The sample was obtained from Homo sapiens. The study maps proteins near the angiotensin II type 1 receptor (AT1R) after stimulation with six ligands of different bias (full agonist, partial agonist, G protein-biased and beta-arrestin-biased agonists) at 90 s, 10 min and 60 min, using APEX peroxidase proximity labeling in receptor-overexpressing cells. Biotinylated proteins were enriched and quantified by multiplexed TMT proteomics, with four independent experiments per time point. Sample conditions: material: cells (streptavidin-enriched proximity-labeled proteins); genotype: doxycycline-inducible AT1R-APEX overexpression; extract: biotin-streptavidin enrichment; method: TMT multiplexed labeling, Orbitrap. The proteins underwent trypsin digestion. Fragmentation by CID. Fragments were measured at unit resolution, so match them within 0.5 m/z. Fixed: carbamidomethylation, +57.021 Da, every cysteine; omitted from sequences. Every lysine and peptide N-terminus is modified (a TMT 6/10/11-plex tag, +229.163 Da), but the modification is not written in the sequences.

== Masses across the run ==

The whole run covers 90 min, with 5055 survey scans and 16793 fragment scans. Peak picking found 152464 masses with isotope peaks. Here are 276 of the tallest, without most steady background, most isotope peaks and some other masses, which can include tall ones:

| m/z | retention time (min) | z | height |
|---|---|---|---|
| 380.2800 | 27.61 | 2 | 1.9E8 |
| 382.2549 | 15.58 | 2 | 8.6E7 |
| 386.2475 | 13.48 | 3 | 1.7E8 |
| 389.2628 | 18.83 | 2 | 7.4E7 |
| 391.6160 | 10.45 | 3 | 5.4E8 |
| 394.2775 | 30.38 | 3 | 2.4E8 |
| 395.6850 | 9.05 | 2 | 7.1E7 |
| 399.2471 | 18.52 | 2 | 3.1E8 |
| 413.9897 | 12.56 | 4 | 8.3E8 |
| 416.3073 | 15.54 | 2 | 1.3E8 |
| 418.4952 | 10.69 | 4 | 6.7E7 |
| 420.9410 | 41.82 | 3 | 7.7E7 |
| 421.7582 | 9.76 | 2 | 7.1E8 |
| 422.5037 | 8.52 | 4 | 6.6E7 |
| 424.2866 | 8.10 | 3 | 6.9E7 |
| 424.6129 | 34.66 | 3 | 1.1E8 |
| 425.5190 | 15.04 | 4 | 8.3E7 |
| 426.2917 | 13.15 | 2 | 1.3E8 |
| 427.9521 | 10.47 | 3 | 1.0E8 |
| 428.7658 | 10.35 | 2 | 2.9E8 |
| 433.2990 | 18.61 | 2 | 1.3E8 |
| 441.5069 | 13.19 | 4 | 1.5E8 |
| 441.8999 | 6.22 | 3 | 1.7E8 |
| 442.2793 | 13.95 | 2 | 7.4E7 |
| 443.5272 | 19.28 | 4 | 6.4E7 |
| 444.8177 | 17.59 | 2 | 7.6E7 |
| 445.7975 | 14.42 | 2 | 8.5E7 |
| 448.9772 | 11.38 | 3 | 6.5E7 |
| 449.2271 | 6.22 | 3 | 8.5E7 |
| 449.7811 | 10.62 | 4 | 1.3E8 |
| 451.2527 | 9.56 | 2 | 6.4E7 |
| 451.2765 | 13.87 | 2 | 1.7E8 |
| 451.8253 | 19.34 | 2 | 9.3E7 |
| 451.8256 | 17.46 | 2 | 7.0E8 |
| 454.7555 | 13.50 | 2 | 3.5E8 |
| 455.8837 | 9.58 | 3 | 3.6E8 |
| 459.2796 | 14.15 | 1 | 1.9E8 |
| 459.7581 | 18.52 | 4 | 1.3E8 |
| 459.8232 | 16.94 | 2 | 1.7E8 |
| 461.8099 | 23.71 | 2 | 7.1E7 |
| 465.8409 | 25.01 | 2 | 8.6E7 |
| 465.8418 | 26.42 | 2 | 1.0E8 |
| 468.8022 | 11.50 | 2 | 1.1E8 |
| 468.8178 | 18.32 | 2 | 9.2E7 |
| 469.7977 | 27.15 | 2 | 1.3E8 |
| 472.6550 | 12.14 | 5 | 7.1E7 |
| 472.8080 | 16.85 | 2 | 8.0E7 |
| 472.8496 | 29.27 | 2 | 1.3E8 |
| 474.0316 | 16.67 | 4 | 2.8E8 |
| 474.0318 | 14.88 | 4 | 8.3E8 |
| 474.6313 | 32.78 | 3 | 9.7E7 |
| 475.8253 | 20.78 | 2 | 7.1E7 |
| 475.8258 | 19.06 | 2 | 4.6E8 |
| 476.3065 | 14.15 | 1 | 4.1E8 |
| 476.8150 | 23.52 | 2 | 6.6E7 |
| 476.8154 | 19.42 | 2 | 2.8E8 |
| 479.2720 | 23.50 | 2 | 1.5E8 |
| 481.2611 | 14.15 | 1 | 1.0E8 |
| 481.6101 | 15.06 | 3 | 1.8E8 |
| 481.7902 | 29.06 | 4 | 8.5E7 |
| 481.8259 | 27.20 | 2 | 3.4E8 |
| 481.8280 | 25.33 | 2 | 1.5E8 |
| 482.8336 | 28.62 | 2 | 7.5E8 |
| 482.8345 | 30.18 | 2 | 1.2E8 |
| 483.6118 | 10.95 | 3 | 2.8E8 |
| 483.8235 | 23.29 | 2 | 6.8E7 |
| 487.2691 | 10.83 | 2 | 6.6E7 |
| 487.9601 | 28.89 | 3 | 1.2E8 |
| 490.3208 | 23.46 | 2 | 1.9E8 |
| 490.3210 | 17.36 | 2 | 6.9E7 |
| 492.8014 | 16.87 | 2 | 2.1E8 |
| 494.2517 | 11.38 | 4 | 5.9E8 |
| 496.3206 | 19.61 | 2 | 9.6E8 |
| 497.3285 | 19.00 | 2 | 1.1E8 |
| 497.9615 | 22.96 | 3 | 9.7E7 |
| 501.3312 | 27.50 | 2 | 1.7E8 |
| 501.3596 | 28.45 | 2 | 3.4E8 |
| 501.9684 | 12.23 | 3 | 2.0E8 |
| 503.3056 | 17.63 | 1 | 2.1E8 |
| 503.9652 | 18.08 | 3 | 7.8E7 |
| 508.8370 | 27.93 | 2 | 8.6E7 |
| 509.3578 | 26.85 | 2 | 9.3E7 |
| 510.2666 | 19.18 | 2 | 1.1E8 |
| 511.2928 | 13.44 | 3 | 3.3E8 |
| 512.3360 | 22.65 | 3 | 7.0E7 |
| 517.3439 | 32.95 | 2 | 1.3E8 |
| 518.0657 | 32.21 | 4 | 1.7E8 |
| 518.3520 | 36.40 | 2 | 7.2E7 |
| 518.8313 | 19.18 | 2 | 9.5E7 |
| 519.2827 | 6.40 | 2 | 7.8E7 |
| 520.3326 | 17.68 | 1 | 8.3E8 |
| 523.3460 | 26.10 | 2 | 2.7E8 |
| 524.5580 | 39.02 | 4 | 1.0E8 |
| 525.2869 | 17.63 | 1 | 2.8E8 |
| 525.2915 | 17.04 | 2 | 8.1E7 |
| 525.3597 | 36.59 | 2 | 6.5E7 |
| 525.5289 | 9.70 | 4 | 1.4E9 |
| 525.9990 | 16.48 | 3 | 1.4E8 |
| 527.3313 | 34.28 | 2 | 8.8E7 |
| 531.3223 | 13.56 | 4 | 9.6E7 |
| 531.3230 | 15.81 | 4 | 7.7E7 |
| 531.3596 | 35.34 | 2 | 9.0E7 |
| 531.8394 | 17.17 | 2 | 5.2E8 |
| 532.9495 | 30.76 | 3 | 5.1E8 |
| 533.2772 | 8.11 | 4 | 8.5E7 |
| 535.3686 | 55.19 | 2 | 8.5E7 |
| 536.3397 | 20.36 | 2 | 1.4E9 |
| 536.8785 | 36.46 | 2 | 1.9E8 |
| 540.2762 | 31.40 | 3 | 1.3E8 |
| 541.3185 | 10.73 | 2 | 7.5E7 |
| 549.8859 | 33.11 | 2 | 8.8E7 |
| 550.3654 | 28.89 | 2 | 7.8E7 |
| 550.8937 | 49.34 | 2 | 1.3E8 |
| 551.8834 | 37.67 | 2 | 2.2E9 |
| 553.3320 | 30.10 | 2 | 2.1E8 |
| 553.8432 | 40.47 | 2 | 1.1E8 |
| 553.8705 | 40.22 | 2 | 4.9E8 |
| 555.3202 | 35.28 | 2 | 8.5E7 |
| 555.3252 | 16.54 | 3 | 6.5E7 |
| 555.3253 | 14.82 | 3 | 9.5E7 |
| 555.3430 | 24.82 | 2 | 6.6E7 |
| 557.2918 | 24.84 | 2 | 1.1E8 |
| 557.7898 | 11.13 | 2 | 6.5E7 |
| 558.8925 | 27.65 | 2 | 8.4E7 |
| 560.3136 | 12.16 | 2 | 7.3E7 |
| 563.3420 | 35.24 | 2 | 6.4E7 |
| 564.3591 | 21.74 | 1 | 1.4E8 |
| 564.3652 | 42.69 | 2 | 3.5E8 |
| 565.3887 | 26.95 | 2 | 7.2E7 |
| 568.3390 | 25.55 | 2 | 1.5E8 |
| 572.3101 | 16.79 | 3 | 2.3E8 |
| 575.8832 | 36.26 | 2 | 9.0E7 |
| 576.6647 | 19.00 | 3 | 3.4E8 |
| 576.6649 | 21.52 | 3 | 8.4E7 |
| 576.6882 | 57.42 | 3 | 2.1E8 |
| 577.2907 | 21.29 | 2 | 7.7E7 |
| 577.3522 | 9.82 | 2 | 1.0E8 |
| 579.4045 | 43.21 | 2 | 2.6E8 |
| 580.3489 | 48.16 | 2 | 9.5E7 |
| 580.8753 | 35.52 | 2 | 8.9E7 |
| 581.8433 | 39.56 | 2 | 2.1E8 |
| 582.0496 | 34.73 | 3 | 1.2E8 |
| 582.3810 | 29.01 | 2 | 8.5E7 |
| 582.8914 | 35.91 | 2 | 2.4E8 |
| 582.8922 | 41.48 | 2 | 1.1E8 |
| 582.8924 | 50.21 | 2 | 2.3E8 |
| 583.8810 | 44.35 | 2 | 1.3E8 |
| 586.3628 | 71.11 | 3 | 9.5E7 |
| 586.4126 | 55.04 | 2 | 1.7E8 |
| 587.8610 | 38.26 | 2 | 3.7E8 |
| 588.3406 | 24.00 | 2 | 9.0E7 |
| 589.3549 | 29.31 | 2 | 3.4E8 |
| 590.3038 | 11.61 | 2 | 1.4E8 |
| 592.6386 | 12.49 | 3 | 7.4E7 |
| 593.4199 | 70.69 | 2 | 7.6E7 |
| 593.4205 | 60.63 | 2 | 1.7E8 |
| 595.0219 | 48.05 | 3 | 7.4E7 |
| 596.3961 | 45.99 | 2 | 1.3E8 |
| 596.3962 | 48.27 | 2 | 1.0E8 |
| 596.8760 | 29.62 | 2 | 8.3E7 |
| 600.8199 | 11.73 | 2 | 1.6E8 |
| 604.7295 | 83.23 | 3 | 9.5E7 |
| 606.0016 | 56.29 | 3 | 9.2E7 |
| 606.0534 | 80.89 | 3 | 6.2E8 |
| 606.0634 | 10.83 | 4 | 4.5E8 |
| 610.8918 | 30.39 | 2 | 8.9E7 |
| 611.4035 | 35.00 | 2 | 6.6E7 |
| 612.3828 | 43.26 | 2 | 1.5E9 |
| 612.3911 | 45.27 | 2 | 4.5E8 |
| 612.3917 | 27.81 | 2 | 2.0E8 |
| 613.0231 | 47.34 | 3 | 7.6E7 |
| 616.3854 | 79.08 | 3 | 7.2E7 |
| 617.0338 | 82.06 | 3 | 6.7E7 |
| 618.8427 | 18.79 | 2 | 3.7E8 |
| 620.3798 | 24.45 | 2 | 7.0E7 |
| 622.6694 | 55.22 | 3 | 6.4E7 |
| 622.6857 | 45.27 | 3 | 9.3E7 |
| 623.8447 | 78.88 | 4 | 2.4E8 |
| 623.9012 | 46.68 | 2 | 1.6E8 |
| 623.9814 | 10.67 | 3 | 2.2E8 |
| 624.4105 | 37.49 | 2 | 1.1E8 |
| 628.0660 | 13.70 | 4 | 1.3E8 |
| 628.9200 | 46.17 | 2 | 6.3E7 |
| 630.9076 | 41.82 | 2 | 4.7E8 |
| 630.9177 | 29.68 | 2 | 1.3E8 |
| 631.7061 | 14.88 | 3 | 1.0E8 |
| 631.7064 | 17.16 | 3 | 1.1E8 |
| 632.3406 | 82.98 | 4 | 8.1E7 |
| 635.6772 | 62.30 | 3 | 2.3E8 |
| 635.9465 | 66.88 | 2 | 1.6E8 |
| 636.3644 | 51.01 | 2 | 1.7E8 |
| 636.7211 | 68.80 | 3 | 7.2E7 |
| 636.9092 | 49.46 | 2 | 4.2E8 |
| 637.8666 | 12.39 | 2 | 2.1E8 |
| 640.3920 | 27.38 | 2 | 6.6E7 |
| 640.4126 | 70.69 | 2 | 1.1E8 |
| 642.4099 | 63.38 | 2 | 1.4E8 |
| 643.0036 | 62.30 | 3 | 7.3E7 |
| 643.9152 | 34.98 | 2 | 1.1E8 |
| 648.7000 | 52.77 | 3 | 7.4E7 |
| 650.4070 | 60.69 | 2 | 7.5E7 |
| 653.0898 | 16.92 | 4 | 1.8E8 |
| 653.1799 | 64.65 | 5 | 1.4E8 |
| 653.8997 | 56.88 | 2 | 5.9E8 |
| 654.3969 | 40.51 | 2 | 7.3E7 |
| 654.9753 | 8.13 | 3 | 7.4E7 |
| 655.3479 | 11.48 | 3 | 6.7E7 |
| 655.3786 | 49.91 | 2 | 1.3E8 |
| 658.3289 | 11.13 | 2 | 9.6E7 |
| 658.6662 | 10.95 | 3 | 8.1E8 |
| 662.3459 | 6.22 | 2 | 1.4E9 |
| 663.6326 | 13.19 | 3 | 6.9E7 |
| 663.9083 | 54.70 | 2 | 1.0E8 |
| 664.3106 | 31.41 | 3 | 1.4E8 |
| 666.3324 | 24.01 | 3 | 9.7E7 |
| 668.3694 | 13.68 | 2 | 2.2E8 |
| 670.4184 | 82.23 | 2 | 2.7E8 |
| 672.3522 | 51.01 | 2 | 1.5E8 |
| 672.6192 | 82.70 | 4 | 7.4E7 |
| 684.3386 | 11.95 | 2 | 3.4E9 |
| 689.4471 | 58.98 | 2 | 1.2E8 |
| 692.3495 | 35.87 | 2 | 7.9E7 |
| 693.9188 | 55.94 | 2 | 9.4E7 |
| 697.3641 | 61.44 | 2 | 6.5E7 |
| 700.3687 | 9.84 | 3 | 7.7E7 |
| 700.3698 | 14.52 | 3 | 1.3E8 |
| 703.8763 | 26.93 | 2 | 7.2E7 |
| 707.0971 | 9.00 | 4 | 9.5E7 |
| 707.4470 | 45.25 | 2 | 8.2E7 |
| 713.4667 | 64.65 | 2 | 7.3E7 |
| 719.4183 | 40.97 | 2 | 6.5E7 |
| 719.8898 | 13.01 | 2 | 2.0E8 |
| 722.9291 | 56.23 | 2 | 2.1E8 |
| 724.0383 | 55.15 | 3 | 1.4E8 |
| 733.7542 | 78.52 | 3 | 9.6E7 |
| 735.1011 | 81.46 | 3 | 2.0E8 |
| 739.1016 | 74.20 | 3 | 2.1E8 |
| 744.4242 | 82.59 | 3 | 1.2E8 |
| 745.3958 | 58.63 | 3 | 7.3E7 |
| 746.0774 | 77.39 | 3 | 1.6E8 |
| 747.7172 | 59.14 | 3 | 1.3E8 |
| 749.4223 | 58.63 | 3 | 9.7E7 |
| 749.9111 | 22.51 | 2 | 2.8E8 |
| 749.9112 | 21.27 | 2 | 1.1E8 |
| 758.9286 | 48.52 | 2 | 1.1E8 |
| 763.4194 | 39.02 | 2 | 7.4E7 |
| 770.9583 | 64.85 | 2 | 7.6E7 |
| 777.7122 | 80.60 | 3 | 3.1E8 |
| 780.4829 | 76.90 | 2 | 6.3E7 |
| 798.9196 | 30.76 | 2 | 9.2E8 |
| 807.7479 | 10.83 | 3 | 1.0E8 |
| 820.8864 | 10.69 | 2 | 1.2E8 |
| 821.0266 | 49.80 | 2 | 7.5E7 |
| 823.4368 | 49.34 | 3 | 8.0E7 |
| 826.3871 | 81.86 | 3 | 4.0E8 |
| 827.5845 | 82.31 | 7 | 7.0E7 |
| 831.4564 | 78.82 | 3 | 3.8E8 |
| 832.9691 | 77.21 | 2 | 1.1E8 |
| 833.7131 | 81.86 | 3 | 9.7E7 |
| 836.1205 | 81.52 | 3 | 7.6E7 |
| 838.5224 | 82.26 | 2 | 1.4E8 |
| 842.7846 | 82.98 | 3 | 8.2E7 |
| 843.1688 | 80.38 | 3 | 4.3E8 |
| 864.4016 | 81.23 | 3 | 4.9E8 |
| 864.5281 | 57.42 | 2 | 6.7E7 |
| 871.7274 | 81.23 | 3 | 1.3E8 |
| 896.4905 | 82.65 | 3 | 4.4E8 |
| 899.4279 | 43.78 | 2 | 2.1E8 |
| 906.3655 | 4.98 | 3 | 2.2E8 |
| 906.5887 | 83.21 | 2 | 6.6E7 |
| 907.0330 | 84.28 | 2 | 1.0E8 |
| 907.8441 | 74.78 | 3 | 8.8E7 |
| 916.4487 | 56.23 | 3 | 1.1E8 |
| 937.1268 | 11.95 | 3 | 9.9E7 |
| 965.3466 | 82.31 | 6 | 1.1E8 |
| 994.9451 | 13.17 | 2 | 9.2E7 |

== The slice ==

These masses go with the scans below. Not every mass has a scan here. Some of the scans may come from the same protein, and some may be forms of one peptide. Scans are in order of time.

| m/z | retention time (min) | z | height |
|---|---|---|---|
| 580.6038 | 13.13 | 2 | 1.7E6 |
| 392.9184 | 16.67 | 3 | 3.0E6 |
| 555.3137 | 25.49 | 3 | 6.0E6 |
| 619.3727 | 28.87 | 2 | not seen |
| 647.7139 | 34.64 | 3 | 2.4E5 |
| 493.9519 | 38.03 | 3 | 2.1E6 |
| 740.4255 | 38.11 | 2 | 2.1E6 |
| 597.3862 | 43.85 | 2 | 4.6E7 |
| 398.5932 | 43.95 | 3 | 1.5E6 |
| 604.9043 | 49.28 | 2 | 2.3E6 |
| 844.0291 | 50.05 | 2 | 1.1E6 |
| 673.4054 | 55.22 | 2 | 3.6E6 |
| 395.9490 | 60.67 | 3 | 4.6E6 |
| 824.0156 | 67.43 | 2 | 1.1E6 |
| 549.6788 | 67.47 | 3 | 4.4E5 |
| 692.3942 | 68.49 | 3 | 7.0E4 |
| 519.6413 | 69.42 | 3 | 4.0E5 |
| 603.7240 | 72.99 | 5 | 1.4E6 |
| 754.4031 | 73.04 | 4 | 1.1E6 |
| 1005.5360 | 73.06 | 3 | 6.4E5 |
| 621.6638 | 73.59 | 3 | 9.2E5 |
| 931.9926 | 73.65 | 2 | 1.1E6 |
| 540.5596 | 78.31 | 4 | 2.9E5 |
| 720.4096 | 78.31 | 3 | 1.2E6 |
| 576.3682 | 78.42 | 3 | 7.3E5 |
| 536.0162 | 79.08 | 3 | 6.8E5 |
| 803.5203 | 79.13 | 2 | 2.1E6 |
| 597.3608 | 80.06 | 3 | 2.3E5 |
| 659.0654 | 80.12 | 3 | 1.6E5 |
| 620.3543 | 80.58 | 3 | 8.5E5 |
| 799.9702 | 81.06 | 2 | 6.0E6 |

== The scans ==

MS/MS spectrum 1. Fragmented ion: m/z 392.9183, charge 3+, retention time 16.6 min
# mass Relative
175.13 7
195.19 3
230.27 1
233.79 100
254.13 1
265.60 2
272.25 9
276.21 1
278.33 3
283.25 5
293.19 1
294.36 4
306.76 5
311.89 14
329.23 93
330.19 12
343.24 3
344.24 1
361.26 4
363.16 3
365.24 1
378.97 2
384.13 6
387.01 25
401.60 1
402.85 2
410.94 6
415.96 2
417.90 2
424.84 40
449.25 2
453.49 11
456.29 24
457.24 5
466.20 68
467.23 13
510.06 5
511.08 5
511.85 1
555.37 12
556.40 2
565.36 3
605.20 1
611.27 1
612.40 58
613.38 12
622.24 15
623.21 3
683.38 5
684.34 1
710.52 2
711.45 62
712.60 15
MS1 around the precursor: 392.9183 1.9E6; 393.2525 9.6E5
Proposed sequence: LLVGVHGPR, 0.99
Protein: Filamin-A (FLNA, P21333)
Labelled peaks: y1 (175.13) | y2 (272.25) | y3 (329.23) | y4 (466.20) | y4(2+) (233.79) | y5 (565.36) | y5(2+) (283.25) | y6 (622.24) | y6(2+) (311.89) | y7(2+) (361.26) | b1 (343.24) | b2 (456.29) | b3 (555.37) | b4 (612.40) | b4(2+) (306.76) | b5 (711.45) | b6(2+) (424.84) | b7(2+) (453.49) | p-H2O(3+) (387.01) | b2 isotope (457.24) | y4 isotope (467.23) | b3 isotope (556.40) | b4 isotope (613.38) | y6 isotope (623.21) | b5 isotope (712.60)

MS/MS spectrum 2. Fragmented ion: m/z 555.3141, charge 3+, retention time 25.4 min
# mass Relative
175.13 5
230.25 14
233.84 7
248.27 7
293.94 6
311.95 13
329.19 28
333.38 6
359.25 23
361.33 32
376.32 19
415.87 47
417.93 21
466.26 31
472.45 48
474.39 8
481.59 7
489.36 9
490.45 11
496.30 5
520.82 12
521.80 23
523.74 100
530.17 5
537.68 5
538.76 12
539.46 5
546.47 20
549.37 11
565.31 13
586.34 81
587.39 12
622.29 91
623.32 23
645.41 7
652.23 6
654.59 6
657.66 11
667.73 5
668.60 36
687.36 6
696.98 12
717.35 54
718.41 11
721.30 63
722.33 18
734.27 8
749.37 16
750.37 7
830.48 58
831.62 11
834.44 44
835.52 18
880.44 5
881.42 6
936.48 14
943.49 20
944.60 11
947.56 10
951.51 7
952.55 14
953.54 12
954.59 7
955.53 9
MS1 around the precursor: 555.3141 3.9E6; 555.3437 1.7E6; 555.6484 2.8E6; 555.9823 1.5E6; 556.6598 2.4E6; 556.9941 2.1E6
Relative to scan 1, this peptide measures about 487.19 Da heavier. Recurring here: that scan's y1, y3, y4, y4(2+), y5, y6, y6(2+) and y7(2+). Shifted by that mass, divided by the ion's charge: scan 1's b1 to 830.48 (b6 here), b2 to 943.49 (b7 here), b6(2+) to 668.60 (b11(2+) here), b7(2+) to 696.98 (b12(2+) here).
Proposed sequence: AGNNMLLVGVHGPR, 0.99
Protein: Filamin-A (FLNA, P21333)
Labelled peaks: y1 (175.13) | y3 (329.19) | y4 (466.26) | y4(2+) (233.84) | y5 (565.31) | y6 (622.29) | y6(2+) (311.95) | y7 (721.30) | y7(2+) (361.33) | y8 (834.44) | y8(2+) (417.93) | y9 (947.56) | y9(2+) (474.39) | b4 (586.34) | b5 (717.35) | b6 (830.48) | b6(2+) (415.87) | b7 (943.49) | b7(2+) (472.45) | b8(2+) (521.80) | b11(2+) (668.60) | b12(2+) (696.98) | p-H2O(3+) (549.37) | b4 isotope (587.39) | y6 isotope (623.32) | b5 isotope (718.41) | y7 isotope (722.33) | b6 isotope (831.62) | y8 isotope (835.52) | b7 isotope (944.60)

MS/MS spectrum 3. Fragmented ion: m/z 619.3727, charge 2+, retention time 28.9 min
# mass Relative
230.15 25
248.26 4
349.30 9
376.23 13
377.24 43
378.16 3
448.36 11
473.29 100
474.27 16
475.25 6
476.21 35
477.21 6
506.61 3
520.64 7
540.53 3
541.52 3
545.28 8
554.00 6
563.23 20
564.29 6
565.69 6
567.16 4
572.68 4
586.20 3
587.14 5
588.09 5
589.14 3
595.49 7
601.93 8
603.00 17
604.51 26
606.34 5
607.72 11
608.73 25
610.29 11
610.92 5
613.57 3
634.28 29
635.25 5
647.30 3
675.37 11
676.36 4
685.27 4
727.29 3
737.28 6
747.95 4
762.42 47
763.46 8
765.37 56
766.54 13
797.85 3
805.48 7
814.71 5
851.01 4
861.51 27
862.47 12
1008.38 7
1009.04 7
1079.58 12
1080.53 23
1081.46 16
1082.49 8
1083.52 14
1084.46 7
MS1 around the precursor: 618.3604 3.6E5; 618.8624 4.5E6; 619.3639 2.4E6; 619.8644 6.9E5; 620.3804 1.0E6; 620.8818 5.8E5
Proposed sequence: FVSAMPK, 0.99
Protein: GTPase-activating protein and VPS9 domain-containing protein 1 (GAPVD1, Q14C86)
Labelled peaks: y1 (376.23) | y2 (473.29) | y3 (604.51) | y4 (675.37) | y5 (762.42) | y6 (861.51) | b1 (377.24) | b2 (476.21) | b3 (563.23) | b4 (634.28) | b5 (765.37) | b6 (862.47) | b3-H2O (545.28) | a1 (349.30) | a2 (448.36) | a4 (606.34) | p-H2O(2+) (610.29) | b1 isotope (378.16) | y2 isotope (474.27) | b2 isotope (477.21) | b3 isotope (564.29) | b4 isotope (635.25) | y4 isotope (676.36) | y5 isotope (763.46) | b5 isotope (766.54)

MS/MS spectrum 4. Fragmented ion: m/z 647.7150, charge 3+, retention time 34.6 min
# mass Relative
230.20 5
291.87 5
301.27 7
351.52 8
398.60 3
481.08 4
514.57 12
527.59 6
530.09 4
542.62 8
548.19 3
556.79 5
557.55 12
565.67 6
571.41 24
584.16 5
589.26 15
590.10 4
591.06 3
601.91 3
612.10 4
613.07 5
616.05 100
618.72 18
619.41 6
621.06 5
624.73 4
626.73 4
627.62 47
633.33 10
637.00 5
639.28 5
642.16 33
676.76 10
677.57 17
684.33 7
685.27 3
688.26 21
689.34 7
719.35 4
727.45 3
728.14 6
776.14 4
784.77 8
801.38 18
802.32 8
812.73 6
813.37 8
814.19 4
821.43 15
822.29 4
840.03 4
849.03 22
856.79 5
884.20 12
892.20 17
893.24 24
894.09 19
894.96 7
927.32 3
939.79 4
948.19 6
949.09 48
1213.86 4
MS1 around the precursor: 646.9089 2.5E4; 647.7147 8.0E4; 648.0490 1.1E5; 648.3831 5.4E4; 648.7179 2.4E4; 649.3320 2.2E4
Proposed sequence: APR[+28.0313]FPSNIIVTNGAAR, 0.50
Protein: Proline and serine-rich protein 2 (PROSER2, Q86WR7), if the peptide is right
Labelled peaks: y6 (589.26) | y7 (688.26) | y8 (801.38) | y15(2+) (821.43) | b1 (301.27) | b9(2+) (627.62) | b10(2+) (676.76) | b11(2+) (727.45) | b13(2+) (813.37) | b15(2+) (884.20) | b7(2+) or y10(2+) (514.57) | b9-H2O(2+) or b9-NH3(2+) (618.72) | y6 isotope (590.10) | y7 isotope (689.34) | y8 isotope (802.32)

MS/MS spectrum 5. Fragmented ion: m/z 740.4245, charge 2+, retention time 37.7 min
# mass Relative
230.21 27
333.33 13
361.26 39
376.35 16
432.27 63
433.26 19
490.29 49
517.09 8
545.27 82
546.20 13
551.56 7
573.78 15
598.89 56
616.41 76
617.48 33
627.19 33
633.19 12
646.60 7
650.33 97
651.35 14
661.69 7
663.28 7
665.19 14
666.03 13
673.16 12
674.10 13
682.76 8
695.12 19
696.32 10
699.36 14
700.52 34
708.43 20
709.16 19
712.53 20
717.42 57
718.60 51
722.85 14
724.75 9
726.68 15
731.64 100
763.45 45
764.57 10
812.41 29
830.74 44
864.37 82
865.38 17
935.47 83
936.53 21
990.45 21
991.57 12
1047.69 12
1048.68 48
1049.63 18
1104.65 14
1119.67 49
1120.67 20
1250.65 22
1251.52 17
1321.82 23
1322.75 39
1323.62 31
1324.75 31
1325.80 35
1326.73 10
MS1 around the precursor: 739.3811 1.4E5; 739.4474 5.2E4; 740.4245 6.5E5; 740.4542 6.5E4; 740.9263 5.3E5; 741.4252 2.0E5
Proposed sequence: MALATLCGGK, 0.99
Protein: Dystrobrevin alpha (DTNA, Q9Y4J8)
Labelled peaks: y1 (376.35) | y3 (490.29) | y4 (650.33) | y5 (763.45) | y6 (864.37) | y7 (935.47) | y8 (1048.68) | y9 (1119.67) | b1 (361.26) | b2 (432.27) | b3 (545.27) | b4 (616.41) | b5 (717.42) | b7 (990.45) | b8 (1047.69) | b9 (1104.65) | y9-H2O(2+) (551.56) | b5-H2O (699.36) | b6-H2O (812.41) | a1 (333.33) | p-H2O(2+) (731.64) | b3 isotope (546.20) | b4 isotope (617.48) | y4 isotope (651.35) | y5 isotope (764.57) | y6 isotope (865.38) | y7 isotope (936.53) | b7 isotope (991.57) | y8 isotope (1049.63) | y9 isotope (1120.67)

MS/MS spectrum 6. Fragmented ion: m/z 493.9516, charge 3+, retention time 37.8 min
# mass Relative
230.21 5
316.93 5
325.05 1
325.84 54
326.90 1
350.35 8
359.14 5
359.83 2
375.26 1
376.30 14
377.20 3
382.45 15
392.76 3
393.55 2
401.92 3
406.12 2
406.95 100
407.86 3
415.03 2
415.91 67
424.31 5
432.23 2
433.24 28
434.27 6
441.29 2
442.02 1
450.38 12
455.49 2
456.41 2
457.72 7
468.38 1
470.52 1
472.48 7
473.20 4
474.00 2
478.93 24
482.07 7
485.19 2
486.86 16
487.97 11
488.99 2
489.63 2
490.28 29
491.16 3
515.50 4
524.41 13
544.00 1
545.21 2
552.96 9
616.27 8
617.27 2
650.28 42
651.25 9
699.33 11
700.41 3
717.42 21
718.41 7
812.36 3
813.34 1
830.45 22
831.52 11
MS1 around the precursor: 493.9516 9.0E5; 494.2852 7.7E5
The same neutral mass as scan 5, in a different charge state and at about the same time. The peaks in common include scan 5's b4, b5, y1, y3 and y4.
Proposed sequence: MALATLCGGK, 0.99
Protein: Dystrobrevin alpha (DTNA, Q9Y4J8)
Labelled peaks: y1 (376.30) | y2 (433.24) | y3 (490.28) | y4 (650.28) | y4(2+) (325.84) | y5(2+) (382.45) | b4 (616.27) | b5 (717.42) | b6 (830.45) | b6(2+) (415.91) | b8(2+) (524.41) | b9(2+) (552.96) | y3-NH3 (473.20) | b5-H2O (699.33) | b6-H2O(2+) (406.95) | b7-H2O(2+) (486.86) | y1 isotope (377.20) | y2 isotope (434.27) | y3 isotope (491.16) | b4 isotope (617.27) | y4 isotope (651.25) | b5-H2O isotope (700.41) | b5 isotope (718.41) | b6 isotope (831.52)

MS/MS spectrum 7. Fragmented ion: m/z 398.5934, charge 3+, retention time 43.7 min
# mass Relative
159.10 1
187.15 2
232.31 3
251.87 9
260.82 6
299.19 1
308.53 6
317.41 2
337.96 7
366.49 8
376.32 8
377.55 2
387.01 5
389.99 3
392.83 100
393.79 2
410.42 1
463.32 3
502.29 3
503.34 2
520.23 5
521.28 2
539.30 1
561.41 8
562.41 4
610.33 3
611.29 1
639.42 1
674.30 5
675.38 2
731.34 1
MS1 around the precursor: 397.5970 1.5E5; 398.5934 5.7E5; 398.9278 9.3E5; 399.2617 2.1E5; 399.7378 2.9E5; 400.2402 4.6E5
Proposed sequence: FLALGSK, 0.98
Protein: Protein 4.1 (EPB41, P11171) (or a close relative)
Labelled peaks: y1 (376.32) | y2 (463.32) | y2(2+) (232.31) | y3 (520.23) | y3(2+) (260.82) | b3 (561.41) | b4 (674.30) | b4(2+) (337.96) | b5(2+) (366.49) | y3-H2O (502.29) | y3-H2O(2+) (251.87) | p-H2O(3+) (392.83) | y3 isotope (521.28) | b3 isotope (562.41) | b4 isotope (675.38)

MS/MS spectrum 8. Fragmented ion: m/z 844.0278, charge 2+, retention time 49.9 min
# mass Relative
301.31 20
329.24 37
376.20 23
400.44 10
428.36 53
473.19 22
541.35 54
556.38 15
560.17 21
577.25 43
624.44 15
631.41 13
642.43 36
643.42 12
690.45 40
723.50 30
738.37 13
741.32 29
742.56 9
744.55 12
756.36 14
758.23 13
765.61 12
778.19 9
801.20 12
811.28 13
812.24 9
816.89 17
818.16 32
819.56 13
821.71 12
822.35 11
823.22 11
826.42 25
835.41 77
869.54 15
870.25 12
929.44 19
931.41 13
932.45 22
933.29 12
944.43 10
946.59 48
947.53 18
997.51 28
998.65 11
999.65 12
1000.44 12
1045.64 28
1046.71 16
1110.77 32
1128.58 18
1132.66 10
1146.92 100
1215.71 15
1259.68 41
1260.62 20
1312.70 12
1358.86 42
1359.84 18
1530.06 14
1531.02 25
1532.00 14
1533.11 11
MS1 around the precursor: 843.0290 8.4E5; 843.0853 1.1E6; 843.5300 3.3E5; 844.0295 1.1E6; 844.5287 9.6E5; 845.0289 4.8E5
Proposed sequence: VVITVQQLSNK, 0.99
Protein: Rab GTPase-activating protein 1-like (RABGAP1L, Q5R372)
Labelled peaks: y1 (376.20) | y3 (577.25) | y4 (690.45) | y5 (818.16) | y6 (946.59) | y7 (1045.64) | y8 (1146.92) | y9 (1259.68) | y10 (1358.86) | b1 (329.24) | b2 (428.36) | b3 (541.35) | b4 (642.43) | b5 (741.32) | b6 (869.54) | b7 (997.51) | b8 (1110.77) | y2-NH3 (473.19) | y6-NH3 (929.44) | y8-H2O (1128.58) | b4-H2O (624.44) | b5-H2O (723.50) | a1 (301.31) | a2 (400.44) | p-H2O(2+) (835.41) | b4 isotope (643.42) | y6 isotope (947.53) | b7 isotope (998.65) | y7 isotope (1046.71) | y9 isotope (1260.62) | y10 isotope (1359.84)

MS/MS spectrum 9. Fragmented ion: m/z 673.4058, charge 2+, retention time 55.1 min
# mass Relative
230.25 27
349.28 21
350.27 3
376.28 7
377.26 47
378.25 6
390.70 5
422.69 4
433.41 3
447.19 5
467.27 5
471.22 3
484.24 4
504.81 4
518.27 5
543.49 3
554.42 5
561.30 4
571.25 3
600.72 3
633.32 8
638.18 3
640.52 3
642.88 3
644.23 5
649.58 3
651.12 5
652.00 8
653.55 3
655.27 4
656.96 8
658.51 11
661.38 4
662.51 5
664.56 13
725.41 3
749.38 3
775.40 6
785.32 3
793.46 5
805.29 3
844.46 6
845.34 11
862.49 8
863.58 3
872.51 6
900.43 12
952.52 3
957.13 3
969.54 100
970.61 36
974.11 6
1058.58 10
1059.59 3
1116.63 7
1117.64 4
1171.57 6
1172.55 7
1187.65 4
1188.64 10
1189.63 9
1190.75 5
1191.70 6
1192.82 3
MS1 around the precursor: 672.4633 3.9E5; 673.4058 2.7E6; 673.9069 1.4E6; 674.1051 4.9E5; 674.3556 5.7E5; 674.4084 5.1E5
Proposed sequence: FPSLTSPVLR, 0.99
Protein: NHS-like protein 2 (NHSL2, Q5HYW2)
Labelled peaks: y4 (484.24) | y5 (571.25) | y8 (872.51) | y9 (969.54) | b1 (377.26) | b3 (561.30) | b5 (775.40) | b6 (862.49) | b8 (1058.58) | b9 (1171.57) | y4-NH3 (467.27) | y6-NH3 (655.27) | y9-NH3 (952.52) | b6-H2O (844.46) | a1 (349.28) | p-H2O(2+) (664.56) | b1 isotope (378.25) | b6 isotope (863.58) | y9 isotope (970.61) | b8 isotope (1059.59)

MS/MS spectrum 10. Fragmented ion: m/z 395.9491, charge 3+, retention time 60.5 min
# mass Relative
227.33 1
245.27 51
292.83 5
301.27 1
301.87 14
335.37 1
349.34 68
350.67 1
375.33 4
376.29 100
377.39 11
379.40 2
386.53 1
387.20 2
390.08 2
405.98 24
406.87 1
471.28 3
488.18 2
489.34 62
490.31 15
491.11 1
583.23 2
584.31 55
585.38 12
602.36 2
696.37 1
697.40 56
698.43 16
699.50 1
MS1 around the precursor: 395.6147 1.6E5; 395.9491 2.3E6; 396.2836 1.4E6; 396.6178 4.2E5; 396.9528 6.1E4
Proposed sequence: VALAILK, 0.45; VALALLK, 0.45
Leucine and isoleucine cannot be told apart here.
Protein: Rab GTPase-activating protein 1-like (RABGAP1L, Q5R372) (or a close relative)
Labelled peaks (top candidate): y1 (376.29) | y2 (489.34) | y2(2+) (245.27) | y3(2+) (301.87) | b4 (584.31) | b4(2+) (292.83) | b5 (697.40) | b5(2+) (349.34) | b6(2+) (405.98) | y2-H2O (471.28) | p-H2O(3+) (390.08) | y1 isotope (377.39) | y2 isotope (490.31) | b5 isotope (698.43)

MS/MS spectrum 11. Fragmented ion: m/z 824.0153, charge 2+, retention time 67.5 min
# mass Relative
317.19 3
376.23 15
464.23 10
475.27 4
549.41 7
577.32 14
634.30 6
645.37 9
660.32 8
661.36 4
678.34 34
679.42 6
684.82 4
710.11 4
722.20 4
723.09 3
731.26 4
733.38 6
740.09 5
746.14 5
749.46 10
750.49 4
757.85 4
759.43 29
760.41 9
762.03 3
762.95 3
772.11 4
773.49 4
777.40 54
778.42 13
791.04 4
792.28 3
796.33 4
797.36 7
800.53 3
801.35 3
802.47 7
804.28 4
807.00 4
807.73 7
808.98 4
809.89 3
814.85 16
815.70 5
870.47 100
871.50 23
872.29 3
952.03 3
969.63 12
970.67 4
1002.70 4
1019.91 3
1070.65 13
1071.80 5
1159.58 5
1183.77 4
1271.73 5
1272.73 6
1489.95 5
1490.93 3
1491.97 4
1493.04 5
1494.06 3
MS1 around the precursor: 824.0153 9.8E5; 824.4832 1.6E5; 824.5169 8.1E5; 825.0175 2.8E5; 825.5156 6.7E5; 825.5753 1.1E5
Proposed sequence: SFLTVPQGLVK, 0.99
Protein: Glomulin (GLMN, Q92990)
Labelled peaks: y1 (376.23) | y2 (475.27) | y4 (645.37) | y5 (773.49) | y6 (870.47) | y7 (969.63) | y8 (1070.65) | y9 (1183.77) | b1 (317.19) | b2 (464.23) | b3 (577.32) | b4 (678.34) | b5 (777.40) | b10 (1271.73) | b4-H2O (660.32) | b5-H2O (759.43) | a3 (549.41) | a5 (749.46) | p-H2O(2+) (814.85) | b4 isotope (679.42) | b5-H2O isotope (760.41) | b5 isotope (778.42) | y6 isotope (871.50) | y7 isotope (970.67) | y8 isotope (1071.80)

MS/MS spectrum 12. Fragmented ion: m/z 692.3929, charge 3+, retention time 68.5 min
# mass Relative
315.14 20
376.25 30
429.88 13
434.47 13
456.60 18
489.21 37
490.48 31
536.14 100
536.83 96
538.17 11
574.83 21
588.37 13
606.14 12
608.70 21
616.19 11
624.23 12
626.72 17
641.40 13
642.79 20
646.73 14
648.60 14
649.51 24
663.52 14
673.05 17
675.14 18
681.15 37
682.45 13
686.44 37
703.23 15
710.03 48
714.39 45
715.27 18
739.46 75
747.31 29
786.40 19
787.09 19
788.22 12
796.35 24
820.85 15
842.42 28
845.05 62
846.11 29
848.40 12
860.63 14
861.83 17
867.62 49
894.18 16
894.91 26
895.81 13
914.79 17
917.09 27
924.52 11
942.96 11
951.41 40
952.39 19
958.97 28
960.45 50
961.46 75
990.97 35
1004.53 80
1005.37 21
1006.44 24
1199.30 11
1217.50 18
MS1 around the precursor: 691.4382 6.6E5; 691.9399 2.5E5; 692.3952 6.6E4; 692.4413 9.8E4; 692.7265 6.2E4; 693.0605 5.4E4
Proposed sequence: LICSRPDSGLVFNVLR, 0.99
Protein: Semaphorin-4D (SEMA4D, Q92854)
Labelled peaks: y6 (747.31) | y9 (1004.53) | b3 (616.19) | b4 (703.23) | b7(2+) (536.14) | b11(2+) (714.39) | b13(2+) (845.05) | b14(2+) (894.91) | b15(2+) (951.41) | a1 (315.14) | y11(2+) or b9(2+) (608.70) | y7-H2O or b5-NH3 (842.42) | p-H2O(3+) (686.44) | y9 isotope (1005.37)

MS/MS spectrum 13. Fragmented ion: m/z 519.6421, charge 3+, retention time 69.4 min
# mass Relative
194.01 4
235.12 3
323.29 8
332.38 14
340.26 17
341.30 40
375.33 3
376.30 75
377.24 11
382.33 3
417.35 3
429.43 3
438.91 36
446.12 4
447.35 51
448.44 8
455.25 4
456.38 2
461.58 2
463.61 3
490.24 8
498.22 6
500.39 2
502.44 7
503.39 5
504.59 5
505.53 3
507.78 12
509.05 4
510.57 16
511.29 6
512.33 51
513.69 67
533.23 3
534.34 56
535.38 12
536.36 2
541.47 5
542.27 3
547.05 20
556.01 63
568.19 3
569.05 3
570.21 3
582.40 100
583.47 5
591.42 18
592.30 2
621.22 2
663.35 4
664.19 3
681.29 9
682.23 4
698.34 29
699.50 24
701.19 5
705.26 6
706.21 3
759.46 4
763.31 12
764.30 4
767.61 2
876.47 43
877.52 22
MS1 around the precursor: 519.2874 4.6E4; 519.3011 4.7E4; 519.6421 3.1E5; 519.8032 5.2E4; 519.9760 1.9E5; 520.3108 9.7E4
Proposed sequence: LFSEGLFSAK, 0.99
Protein: GTPase-activating protein and VPS9 domain-containing protein 1 (GAPVD1, Q14C86)
Labelled peaks: y1 (376.30) | y2 (447.35) | y3 (534.34) | y4 (681.29) | y4(2+) (341.30) | b2 (490.24) | b5 (763.31) | b6 (876.47) | b6(2+) (438.91) | b7(2+) (512.33) | b8(2+) (556.01) | b9(2+) (591.42) | y4-H2O (663.35) | b8-H2O(2+) (547.05) | b9-H2O(2+) (582.40) | p-H2O(3+) (513.69) | y1 isotope (377.24) | y2 isotope (448.44) | y3 isotope (535.38) | y4 isotope (682.23) | b5 isotope (764.30) | b6 isotope (877.52)

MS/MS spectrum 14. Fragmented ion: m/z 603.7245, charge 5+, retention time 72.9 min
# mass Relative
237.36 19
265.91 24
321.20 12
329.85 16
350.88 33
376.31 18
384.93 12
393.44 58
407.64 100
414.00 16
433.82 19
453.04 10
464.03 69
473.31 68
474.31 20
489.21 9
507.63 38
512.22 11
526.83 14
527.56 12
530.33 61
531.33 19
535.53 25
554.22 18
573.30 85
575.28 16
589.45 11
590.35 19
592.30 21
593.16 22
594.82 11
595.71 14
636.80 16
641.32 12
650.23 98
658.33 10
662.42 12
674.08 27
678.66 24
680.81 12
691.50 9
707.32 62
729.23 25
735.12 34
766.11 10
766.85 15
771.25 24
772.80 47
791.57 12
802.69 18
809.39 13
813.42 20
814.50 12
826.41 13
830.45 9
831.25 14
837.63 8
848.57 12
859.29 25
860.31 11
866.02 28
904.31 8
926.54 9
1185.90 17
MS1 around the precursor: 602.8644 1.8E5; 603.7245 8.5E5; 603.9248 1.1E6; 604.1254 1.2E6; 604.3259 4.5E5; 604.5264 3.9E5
Proposed sequence: VCNPIISGLYQGAGGPGPGGFGAQGPK, 0.99
Protein: Heat shock 70 kDa protein 1A (HSPA1A, P0DMV8)
Labelled peaks: y1 (376.31) | y2 (473.31) | y2(2+) (237.36) | y3 (530.33) | y4 (658.33) | y4(2+) (329.85) | y5 (729.23) | y12(2+) (650.23) | y13(2+) (678.66) | y14(2+) (707.32) | y16(2+) (771.25) | b2 (489.21) | b4(2+) (350.88) | b5 (813.42) | b6 (926.54) | b6(2+) (464.03) | b14(2+) (830.45) | b15(2+) (859.29) | y4-NH3 (641.32) | a3 (575.28) | y2 isotope (474.31) | y3 isotope (531.33) | b5 isotope (814.50)

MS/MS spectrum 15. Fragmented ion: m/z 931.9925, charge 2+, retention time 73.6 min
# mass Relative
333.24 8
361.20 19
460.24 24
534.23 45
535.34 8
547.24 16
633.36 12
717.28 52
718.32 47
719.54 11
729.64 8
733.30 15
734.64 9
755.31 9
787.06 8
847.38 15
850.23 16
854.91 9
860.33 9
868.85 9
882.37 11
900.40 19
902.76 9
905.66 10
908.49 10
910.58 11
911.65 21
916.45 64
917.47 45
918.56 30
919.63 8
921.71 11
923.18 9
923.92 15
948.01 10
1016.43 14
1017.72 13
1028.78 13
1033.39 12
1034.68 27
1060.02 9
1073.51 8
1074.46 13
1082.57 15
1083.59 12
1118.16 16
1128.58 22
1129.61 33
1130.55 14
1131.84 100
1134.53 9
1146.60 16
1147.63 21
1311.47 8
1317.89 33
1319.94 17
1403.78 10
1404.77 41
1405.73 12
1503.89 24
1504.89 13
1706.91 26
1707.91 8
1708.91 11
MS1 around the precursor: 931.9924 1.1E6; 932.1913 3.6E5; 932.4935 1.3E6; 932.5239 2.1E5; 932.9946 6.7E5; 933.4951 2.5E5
Proposed sequence: MVSWGGVSIPNSPFR, 0.99
Protein: Filamin-A (FLNA, P21333)
Labelled peaks: y6 (717.28) | y8 (917.47) | y9 (1016.43) | y10 (1073.51) | y11 (1130.55) | y13 (1403.78) | b1 (361.20) | b2 (460.24) | b3 (547.24) | b4 (733.30) | b6 (847.38) | b8 (1033.39) | b9 (1146.60) | y8-NH3 (900.40) | b9-H2O (1128.58) | a1 (333.24) | p-H2O(2+) (923.18) | y8 isotope (918.56)

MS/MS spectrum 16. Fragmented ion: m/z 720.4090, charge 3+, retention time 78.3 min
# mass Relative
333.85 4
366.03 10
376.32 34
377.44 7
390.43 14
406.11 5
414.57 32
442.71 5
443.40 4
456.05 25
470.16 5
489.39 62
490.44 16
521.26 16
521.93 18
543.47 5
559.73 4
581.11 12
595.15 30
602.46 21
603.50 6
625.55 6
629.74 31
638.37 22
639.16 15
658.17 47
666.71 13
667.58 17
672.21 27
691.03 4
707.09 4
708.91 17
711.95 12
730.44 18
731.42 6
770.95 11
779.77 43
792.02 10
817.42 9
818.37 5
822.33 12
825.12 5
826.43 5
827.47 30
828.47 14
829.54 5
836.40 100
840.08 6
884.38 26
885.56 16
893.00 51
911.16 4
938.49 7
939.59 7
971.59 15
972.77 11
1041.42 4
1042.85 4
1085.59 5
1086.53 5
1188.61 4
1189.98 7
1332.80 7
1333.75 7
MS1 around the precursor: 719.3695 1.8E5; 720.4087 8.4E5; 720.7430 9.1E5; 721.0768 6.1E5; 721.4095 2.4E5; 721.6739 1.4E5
Proposed sequence: AIHDLMMFSGPQILK, 0.99
Protein: Multidrug resistance-associated protein 1 (ABCC1, P33527)
Labelled peaks: y1 (376.32) | y2 (489.39) | y3 (602.46) | y4 (730.44) | y4(2+) (366.03) | y5 (827.47) | y7 (971.59) | y8(2+) (559.73) | y9(2+) (625.55) | y10(2+) (691.03) | b4(2+) (333.85) | b5(2+) (390.43) | b6(2+) (456.05) | b7 (1041.42) | b7(2+) (521.26) | b8 (1188.61) | b8(2+) (595.15) | b10 (1332.80) | b10(2+) (666.71) | b12(2+) (779.77) | b13(2+) (836.40) | b10-H2O(2+) (658.17) | y5(2+) or b2 (414.57) | b9(2+) or a4 (638.37) | y1 isotope (377.44) | y2 isotope (490.44) | y3 isotope (603.50) | y4 isotope (731.42) | y5 isotope (828.47) | y7 isotope (972.77) | b10 isotope (1333.75)

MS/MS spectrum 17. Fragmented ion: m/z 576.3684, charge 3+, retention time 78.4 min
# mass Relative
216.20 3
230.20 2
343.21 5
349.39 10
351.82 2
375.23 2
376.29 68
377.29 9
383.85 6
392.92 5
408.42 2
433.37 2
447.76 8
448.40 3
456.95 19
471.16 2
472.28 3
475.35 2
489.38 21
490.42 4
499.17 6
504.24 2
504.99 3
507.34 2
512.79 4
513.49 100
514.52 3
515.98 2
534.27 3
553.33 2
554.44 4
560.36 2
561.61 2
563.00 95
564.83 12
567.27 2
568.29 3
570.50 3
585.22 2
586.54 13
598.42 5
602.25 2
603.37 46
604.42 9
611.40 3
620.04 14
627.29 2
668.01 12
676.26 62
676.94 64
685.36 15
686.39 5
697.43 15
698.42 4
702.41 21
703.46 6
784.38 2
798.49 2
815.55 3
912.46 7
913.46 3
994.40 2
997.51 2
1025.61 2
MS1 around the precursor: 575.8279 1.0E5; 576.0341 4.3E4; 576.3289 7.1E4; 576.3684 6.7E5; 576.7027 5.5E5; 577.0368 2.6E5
Proposed sequence: LPSAVSQLVNLK, 0.99
Protein: Volume-regulated anion channel subunit LRRC8B (LRRC8B, Q6P9F7)
Labelled peaks: y1 (376.29) | y2 (489.38) | y3 (603.37) | y4 (702.41) | y5 (815.55) | y7(2+) (515.98) | b1 (343.21) | b4 (598.42) | b5 (697.43) | b5(2+) (349.39) | b6 (784.38) | b6(2+) (392.92) | b7 (912.46) | b7(2+) (456.95) | b8 (1025.61) | b8(2+) (513.49) | b9(2+) (563.00) | b10(2+) (620.04) | b11(2+) (676.26) | y4-NH3 (685.36) | y5-NH3 (798.49) | b7-H2O(2+) (447.76) | y1 isotope (377.29) | y2 isotope (490.42) | y3 isotope (604.42) | y4-NH3 isotope (686.39) | b5 isotope (698.42) | y4 isotope (703.46) | b7 isotope (913.46)

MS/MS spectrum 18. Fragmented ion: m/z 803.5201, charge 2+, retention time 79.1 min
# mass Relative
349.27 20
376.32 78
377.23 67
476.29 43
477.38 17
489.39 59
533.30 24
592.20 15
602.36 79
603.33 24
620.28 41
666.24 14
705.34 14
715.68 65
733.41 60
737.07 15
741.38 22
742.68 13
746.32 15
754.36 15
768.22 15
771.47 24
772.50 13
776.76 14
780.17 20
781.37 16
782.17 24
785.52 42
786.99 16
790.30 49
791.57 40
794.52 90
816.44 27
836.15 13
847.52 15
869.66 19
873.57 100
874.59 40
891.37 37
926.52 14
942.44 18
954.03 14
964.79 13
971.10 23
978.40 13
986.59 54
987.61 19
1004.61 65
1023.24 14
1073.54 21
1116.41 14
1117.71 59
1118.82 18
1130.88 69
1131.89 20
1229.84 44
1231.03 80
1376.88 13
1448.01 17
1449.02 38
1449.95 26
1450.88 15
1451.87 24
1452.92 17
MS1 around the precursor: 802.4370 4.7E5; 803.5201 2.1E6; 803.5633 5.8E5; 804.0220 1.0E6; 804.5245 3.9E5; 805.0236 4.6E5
Proposed sequence: FVGSLGTIIIK, 0.99
Protein: Myotubularin-related protein 9 (MTMR9, Q96QG7)
Labelled peaks: y1 (376.32) | y2 (489.39) | y3 (602.36) | y4 (715.68) | y5 (816.44) | y6 (873.57) | y7 (986.59) | y8 (1073.54) | y9 (1130.88) | y10 (1229.84) | b2 (476.29) | b3 (533.30) | b4 (620.28) | b5 (733.41) | b6 (790.30) | b7 (891.37) | b8 (1004.61) | b9 (1117.71) | a1 (349.27) | p-H2O(2+) (794.52) | b2 isotope (477.38) | y3 isotope (603.33) | y6 isotope (874.59) | y7 isotope (987.61) | b9 isotope (1118.82) | y9 isotope (1131.89)

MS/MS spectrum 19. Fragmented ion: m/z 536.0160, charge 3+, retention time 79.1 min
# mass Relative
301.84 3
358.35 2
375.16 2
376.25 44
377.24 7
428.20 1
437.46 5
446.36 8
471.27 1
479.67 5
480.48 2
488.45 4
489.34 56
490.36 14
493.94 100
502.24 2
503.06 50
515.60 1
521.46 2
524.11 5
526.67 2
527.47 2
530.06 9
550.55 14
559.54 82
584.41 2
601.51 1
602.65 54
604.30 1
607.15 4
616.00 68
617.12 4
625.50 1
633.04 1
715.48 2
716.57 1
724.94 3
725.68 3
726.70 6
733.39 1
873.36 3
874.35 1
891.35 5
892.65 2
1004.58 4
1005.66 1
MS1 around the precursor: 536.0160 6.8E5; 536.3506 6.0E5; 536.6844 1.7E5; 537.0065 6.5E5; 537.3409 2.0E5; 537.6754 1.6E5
Same neutral mass as scan 18, at another charge and at about the same time. Shared peaks include that scan's b5, b7, b8, y1 and y2.
Proposed sequence: FVGSLGTIIIK, 0.99
Protein: Myotubularin-related protein 9 (MTMR9, Q96QG7)
Labelled peaks: y1 (376.25) | y2 (489.34) | y3(2+) (301.84) | y7(2+) (493.94) | b1 (377.24) | b5 (733.39) | b7 (891.35) | b7(2+) (446.36) | b8 (1004.58) | b8(2+) (503.06) | b9(2+) (559.54) | b10(2+) (616.00) | b9-H2O(2+) (550.55) | p-H2O(3+) (530.06) | y2 isotope (490.36) | b8 isotope (1005.66)

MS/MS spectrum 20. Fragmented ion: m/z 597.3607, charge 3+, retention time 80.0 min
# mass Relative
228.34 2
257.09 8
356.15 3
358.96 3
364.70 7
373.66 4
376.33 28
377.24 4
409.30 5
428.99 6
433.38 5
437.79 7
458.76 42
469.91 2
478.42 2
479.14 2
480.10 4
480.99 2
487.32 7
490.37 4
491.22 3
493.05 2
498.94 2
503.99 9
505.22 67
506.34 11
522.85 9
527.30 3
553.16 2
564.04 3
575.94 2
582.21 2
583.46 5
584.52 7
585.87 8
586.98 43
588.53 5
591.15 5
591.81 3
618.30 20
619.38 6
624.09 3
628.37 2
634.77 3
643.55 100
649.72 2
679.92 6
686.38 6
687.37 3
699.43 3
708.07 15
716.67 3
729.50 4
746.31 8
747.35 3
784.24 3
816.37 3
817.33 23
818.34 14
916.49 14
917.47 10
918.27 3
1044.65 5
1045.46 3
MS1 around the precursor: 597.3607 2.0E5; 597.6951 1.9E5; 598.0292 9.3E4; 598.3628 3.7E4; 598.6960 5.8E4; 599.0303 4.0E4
Proposed sequence: FIPVMVQQLEK, 0.99
Protein: Thioredoxin reductase 3 (TXNRD3, Q86VQ6)
Labelled peaks: y1 (376.33) | y2 (505.22) | y3 (618.30) | y4 (746.31) | y4(2+) (373.66) | y5(2+) (437.79) | b2 (490.37) | b4 (686.38) | b5 (817.33) | b5(2+) (409.30) | b6 (916.49) | b6(2+) (458.76) | b7 (1044.65) | b7(2+) (522.85) | b8(2+) (586.98) | b9(2+) (643.55) | b10(2+) (708.07) | y2 isotope (506.34) | y3 isotope (619.38) | b4 isotope (687.37) | y4 isotope (747.35) | b5 isotope (818.34) | b6 isotope (917.47) | b7 isotope (1045.46)

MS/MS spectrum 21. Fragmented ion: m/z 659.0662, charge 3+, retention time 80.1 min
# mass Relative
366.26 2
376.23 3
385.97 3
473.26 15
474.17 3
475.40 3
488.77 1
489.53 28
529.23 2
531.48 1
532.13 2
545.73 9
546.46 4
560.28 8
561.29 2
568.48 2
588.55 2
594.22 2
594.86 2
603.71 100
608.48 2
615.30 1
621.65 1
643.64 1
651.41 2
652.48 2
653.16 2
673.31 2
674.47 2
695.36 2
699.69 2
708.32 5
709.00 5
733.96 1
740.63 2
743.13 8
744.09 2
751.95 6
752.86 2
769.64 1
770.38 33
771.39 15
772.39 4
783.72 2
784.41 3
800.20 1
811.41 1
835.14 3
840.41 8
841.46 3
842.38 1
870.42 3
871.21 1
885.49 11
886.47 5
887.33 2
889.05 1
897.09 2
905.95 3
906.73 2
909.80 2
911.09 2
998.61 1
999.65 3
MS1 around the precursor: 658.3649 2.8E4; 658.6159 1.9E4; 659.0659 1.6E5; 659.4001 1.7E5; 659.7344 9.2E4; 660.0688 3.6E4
Proposed sequence: LWPTLHLDPLSPK, 0.99
Protein: Nephrocystin-3 (NPHP3, Q7Z494)
Labelled peaks: y1 (376.23) | y2 (473.26) | y3 (560.28) | y4 (673.31) | y5 (770.38) | y6 (885.49) | y8(2+) (568.48) | b2 (529.23) | b5 (840.41) | b6(2+) (489.53) | b7(2+) (545.73) | b8(2+) (603.71) | b10(2+) (708.32) | b11(2+) (751.95) | b11-H2O(2+) (743.13) | y2 isotope (474.17) | y3 isotope (561.29) | y5 isotope (771.39) | b5 isotope (841.46) | y6 isotope (886.47)

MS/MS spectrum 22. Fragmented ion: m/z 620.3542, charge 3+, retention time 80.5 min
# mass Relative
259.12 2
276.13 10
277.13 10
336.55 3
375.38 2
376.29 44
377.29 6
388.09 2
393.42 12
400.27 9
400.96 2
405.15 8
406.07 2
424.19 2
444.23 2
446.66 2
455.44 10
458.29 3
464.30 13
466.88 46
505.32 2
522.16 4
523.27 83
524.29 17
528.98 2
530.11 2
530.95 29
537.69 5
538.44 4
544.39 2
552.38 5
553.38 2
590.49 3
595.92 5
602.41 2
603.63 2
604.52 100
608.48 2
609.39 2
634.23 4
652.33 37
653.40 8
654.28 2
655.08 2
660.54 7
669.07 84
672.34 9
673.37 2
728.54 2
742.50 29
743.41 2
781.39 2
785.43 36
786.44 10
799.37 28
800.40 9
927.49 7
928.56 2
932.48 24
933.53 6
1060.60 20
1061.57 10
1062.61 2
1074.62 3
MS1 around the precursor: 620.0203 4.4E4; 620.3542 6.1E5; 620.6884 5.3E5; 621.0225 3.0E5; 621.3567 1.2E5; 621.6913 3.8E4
Proposed sequence: ITNNLFQFEFK, 0.99
Protein: Leucine-zipper-like transcriptional regulator 1 (LZTR1, Q8N653)
Labelled peaks: y1 (376.29) | y2 (523.27) | y3 (652.33) | y4 (799.37) | y4(2+) (400.27) | y5 (927.49) | y5(2+) (464.30) | y6 (1074.62) | y6(2+) (537.69) | b2 (444.23) | b4 (672.34) | b5 (785.43) | b5(2+) (393.42) | b6 (932.48) | b6(2+) (466.88) | b7 (1060.60) | b7(2+) (530.95) | b8(2+) (604.52) | b9(2+) (669.07) | b10(2+) (742.50) | y3-H2O (634.23) | y5-H2O(2+) (455.44) | y1 isotope (377.29) | y2 isotope (524.29) | y3 isotope (653.40) | b4 isotope (673.37) | b5 isotope (786.44) | y4 isotope (800.40) | y5 isotope (928.56) | b6 isotope (933.53) | b7 isotope (1061.57)

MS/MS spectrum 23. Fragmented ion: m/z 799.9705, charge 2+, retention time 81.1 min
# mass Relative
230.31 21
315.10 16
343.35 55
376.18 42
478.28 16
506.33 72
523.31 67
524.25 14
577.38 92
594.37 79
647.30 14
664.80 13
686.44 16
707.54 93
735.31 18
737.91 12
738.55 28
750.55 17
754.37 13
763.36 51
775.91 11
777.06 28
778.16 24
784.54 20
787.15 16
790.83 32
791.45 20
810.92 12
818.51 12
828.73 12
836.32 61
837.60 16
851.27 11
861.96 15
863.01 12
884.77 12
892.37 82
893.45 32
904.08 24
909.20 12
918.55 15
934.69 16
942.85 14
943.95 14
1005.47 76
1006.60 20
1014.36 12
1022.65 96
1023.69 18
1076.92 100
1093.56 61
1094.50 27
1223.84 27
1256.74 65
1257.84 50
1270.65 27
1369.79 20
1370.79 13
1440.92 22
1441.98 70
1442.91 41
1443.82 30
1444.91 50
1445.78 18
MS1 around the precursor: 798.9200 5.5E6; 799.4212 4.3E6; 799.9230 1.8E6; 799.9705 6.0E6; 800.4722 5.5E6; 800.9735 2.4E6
Proposed sequence: LYAWELAFK, 0.99
Protein: Multidrug resistance-associated protein 1 (ABCC1, P33527)
Labelled peaks: y1 (376.18) | y2 (523.31) | y3 (594.37) | y4 (707.54) | y5 (836.32) | y6 (1022.65) | y7 (1093.56) | y8 (1256.74) | b1 (343.35) | b2 (506.33) | b3 (577.38) | b4 (763.36) | b5 (892.37) | b6 (1005.47) | b8 (1223.84) | y5-H2O (818.51) | a1 (315.10) | a2 (478.28) | p-H2O(2+) (790.83) | y2 isotope (524.25) | b5 isotope (893.45) | b6 isotope (1006.60) | y6 isotope (1023.69) | y7 isotope (1094.50) | y8 isotope (1257.84)

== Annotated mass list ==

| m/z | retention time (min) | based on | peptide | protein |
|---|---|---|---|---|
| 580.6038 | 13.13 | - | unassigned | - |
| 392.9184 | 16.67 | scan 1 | LLVGVHGPR | FLNA |
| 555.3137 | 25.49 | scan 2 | AGNNMLLVGVHGPR | FLNA |
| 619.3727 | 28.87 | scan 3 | FVSAMPK | GAPVD1 |
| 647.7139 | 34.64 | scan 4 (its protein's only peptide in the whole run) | APR[+28.0313]FPSNIIVTNGAAR (only a guess) | PROSER2, if the peptide is right (rests on one peptide) |
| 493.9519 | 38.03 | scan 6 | MALATLCGGK | DTNA |
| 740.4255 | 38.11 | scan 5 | MALATLCGGK | DTNA |
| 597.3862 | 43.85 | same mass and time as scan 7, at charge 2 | FLALGSK | EPB41 (or a close relative) |
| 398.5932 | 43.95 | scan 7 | FLALGSK | EPB41 (or a close relative) |
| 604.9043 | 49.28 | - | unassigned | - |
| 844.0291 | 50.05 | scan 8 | VVITVQQLSNK | RABGAP1L |
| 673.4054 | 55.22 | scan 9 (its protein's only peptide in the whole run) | FPSLTSPVLR | NHSL2 (rests on one peptide) |
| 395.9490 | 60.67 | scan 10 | VALAILK (I or L uncertain) | RABGAP1L (or a close relative) |
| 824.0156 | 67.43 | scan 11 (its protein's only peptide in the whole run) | SFLTVPQGLVK | GLMN (rests on one peptide) |
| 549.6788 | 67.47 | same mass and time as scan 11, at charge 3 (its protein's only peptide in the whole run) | SFLTVPQGLVK | GLMN (rests on one peptide) |
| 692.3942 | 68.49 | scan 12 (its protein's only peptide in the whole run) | LICSRPDSGLVFNVLR | SEMA4D (rests on one peptide) |
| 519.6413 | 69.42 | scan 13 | LFSEGLFSAK | GAPVD1 |
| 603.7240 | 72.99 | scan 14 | VCNPIISGLYQGAGGPGPGGFGAQGPK | HSPA1A |
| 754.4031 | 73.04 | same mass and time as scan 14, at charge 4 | VCNPIISGLYQGAGGPGPGGFGAQGPK | HSPA1A |
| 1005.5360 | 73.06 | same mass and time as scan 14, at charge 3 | VCNPIISGLYQGAGGPGPGGFGAQGPK | HSPA1A |
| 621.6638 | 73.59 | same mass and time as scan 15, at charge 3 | MVSWGGVSIPNSPFR | FLNA |
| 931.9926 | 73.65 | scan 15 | MVSWGGVSIPNSPFR | FLNA |
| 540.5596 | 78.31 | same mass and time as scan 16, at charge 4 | AIHDLMMFSGPQILK | ABCC1 |
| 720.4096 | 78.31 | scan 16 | AIHDLMMFSGPQILK | ABCC1 |
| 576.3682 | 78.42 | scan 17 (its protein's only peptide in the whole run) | LPSAVSQLVNLK | LRRC8B (rests on one peptide) |
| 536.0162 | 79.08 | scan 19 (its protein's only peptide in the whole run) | FVGSLGTIIIK | MTMR9 (rests on one peptide) |
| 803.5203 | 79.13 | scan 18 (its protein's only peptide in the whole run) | FVGSLGTIIIK | MTMR9 (rests on one peptide) |
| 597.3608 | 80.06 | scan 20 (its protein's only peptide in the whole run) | FIPVMVQQLEK | TXNRD3 (rests on one peptide) |
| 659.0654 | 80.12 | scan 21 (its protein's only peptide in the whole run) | LWPTLHLDPLSPK | NPHP3 (rests on one peptide) |
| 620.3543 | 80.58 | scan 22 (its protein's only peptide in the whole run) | ITNNLFQFEFK | LZTR1 (rests on one peptide) |
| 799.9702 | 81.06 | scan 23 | LYAWELAFK | ABCC1 |

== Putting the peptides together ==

- Scans 1, 2 and 15: 3 peptides of Filamin-A (FLNA, P21333). These scans cover residues 746-760 and 2585-2598 of its 2647 residues.
- Scans 3 and 13: 2 peptides of GTPase-activating protein and VPS9 domain-containing protein 1 (GAPVD1, Q14C86). These scans cover residues 184-193 and 982-988 of its 1478 residues.
- Scans 8 and 10: 2 peptides of Rab GTPase-activating protein 1-like (RABGAP1L, Q5R372). These scans cover residues 313-323 and 731-737 of its 815 residues. 1 of the peptides could also come from a close relative.
- Scans 16 and 23: 2 peptides of Multidrug resistance-associated protein 1 (ABCC1, P33527). These scans cover residues 333-347 and 517-525 of its 1531 residues.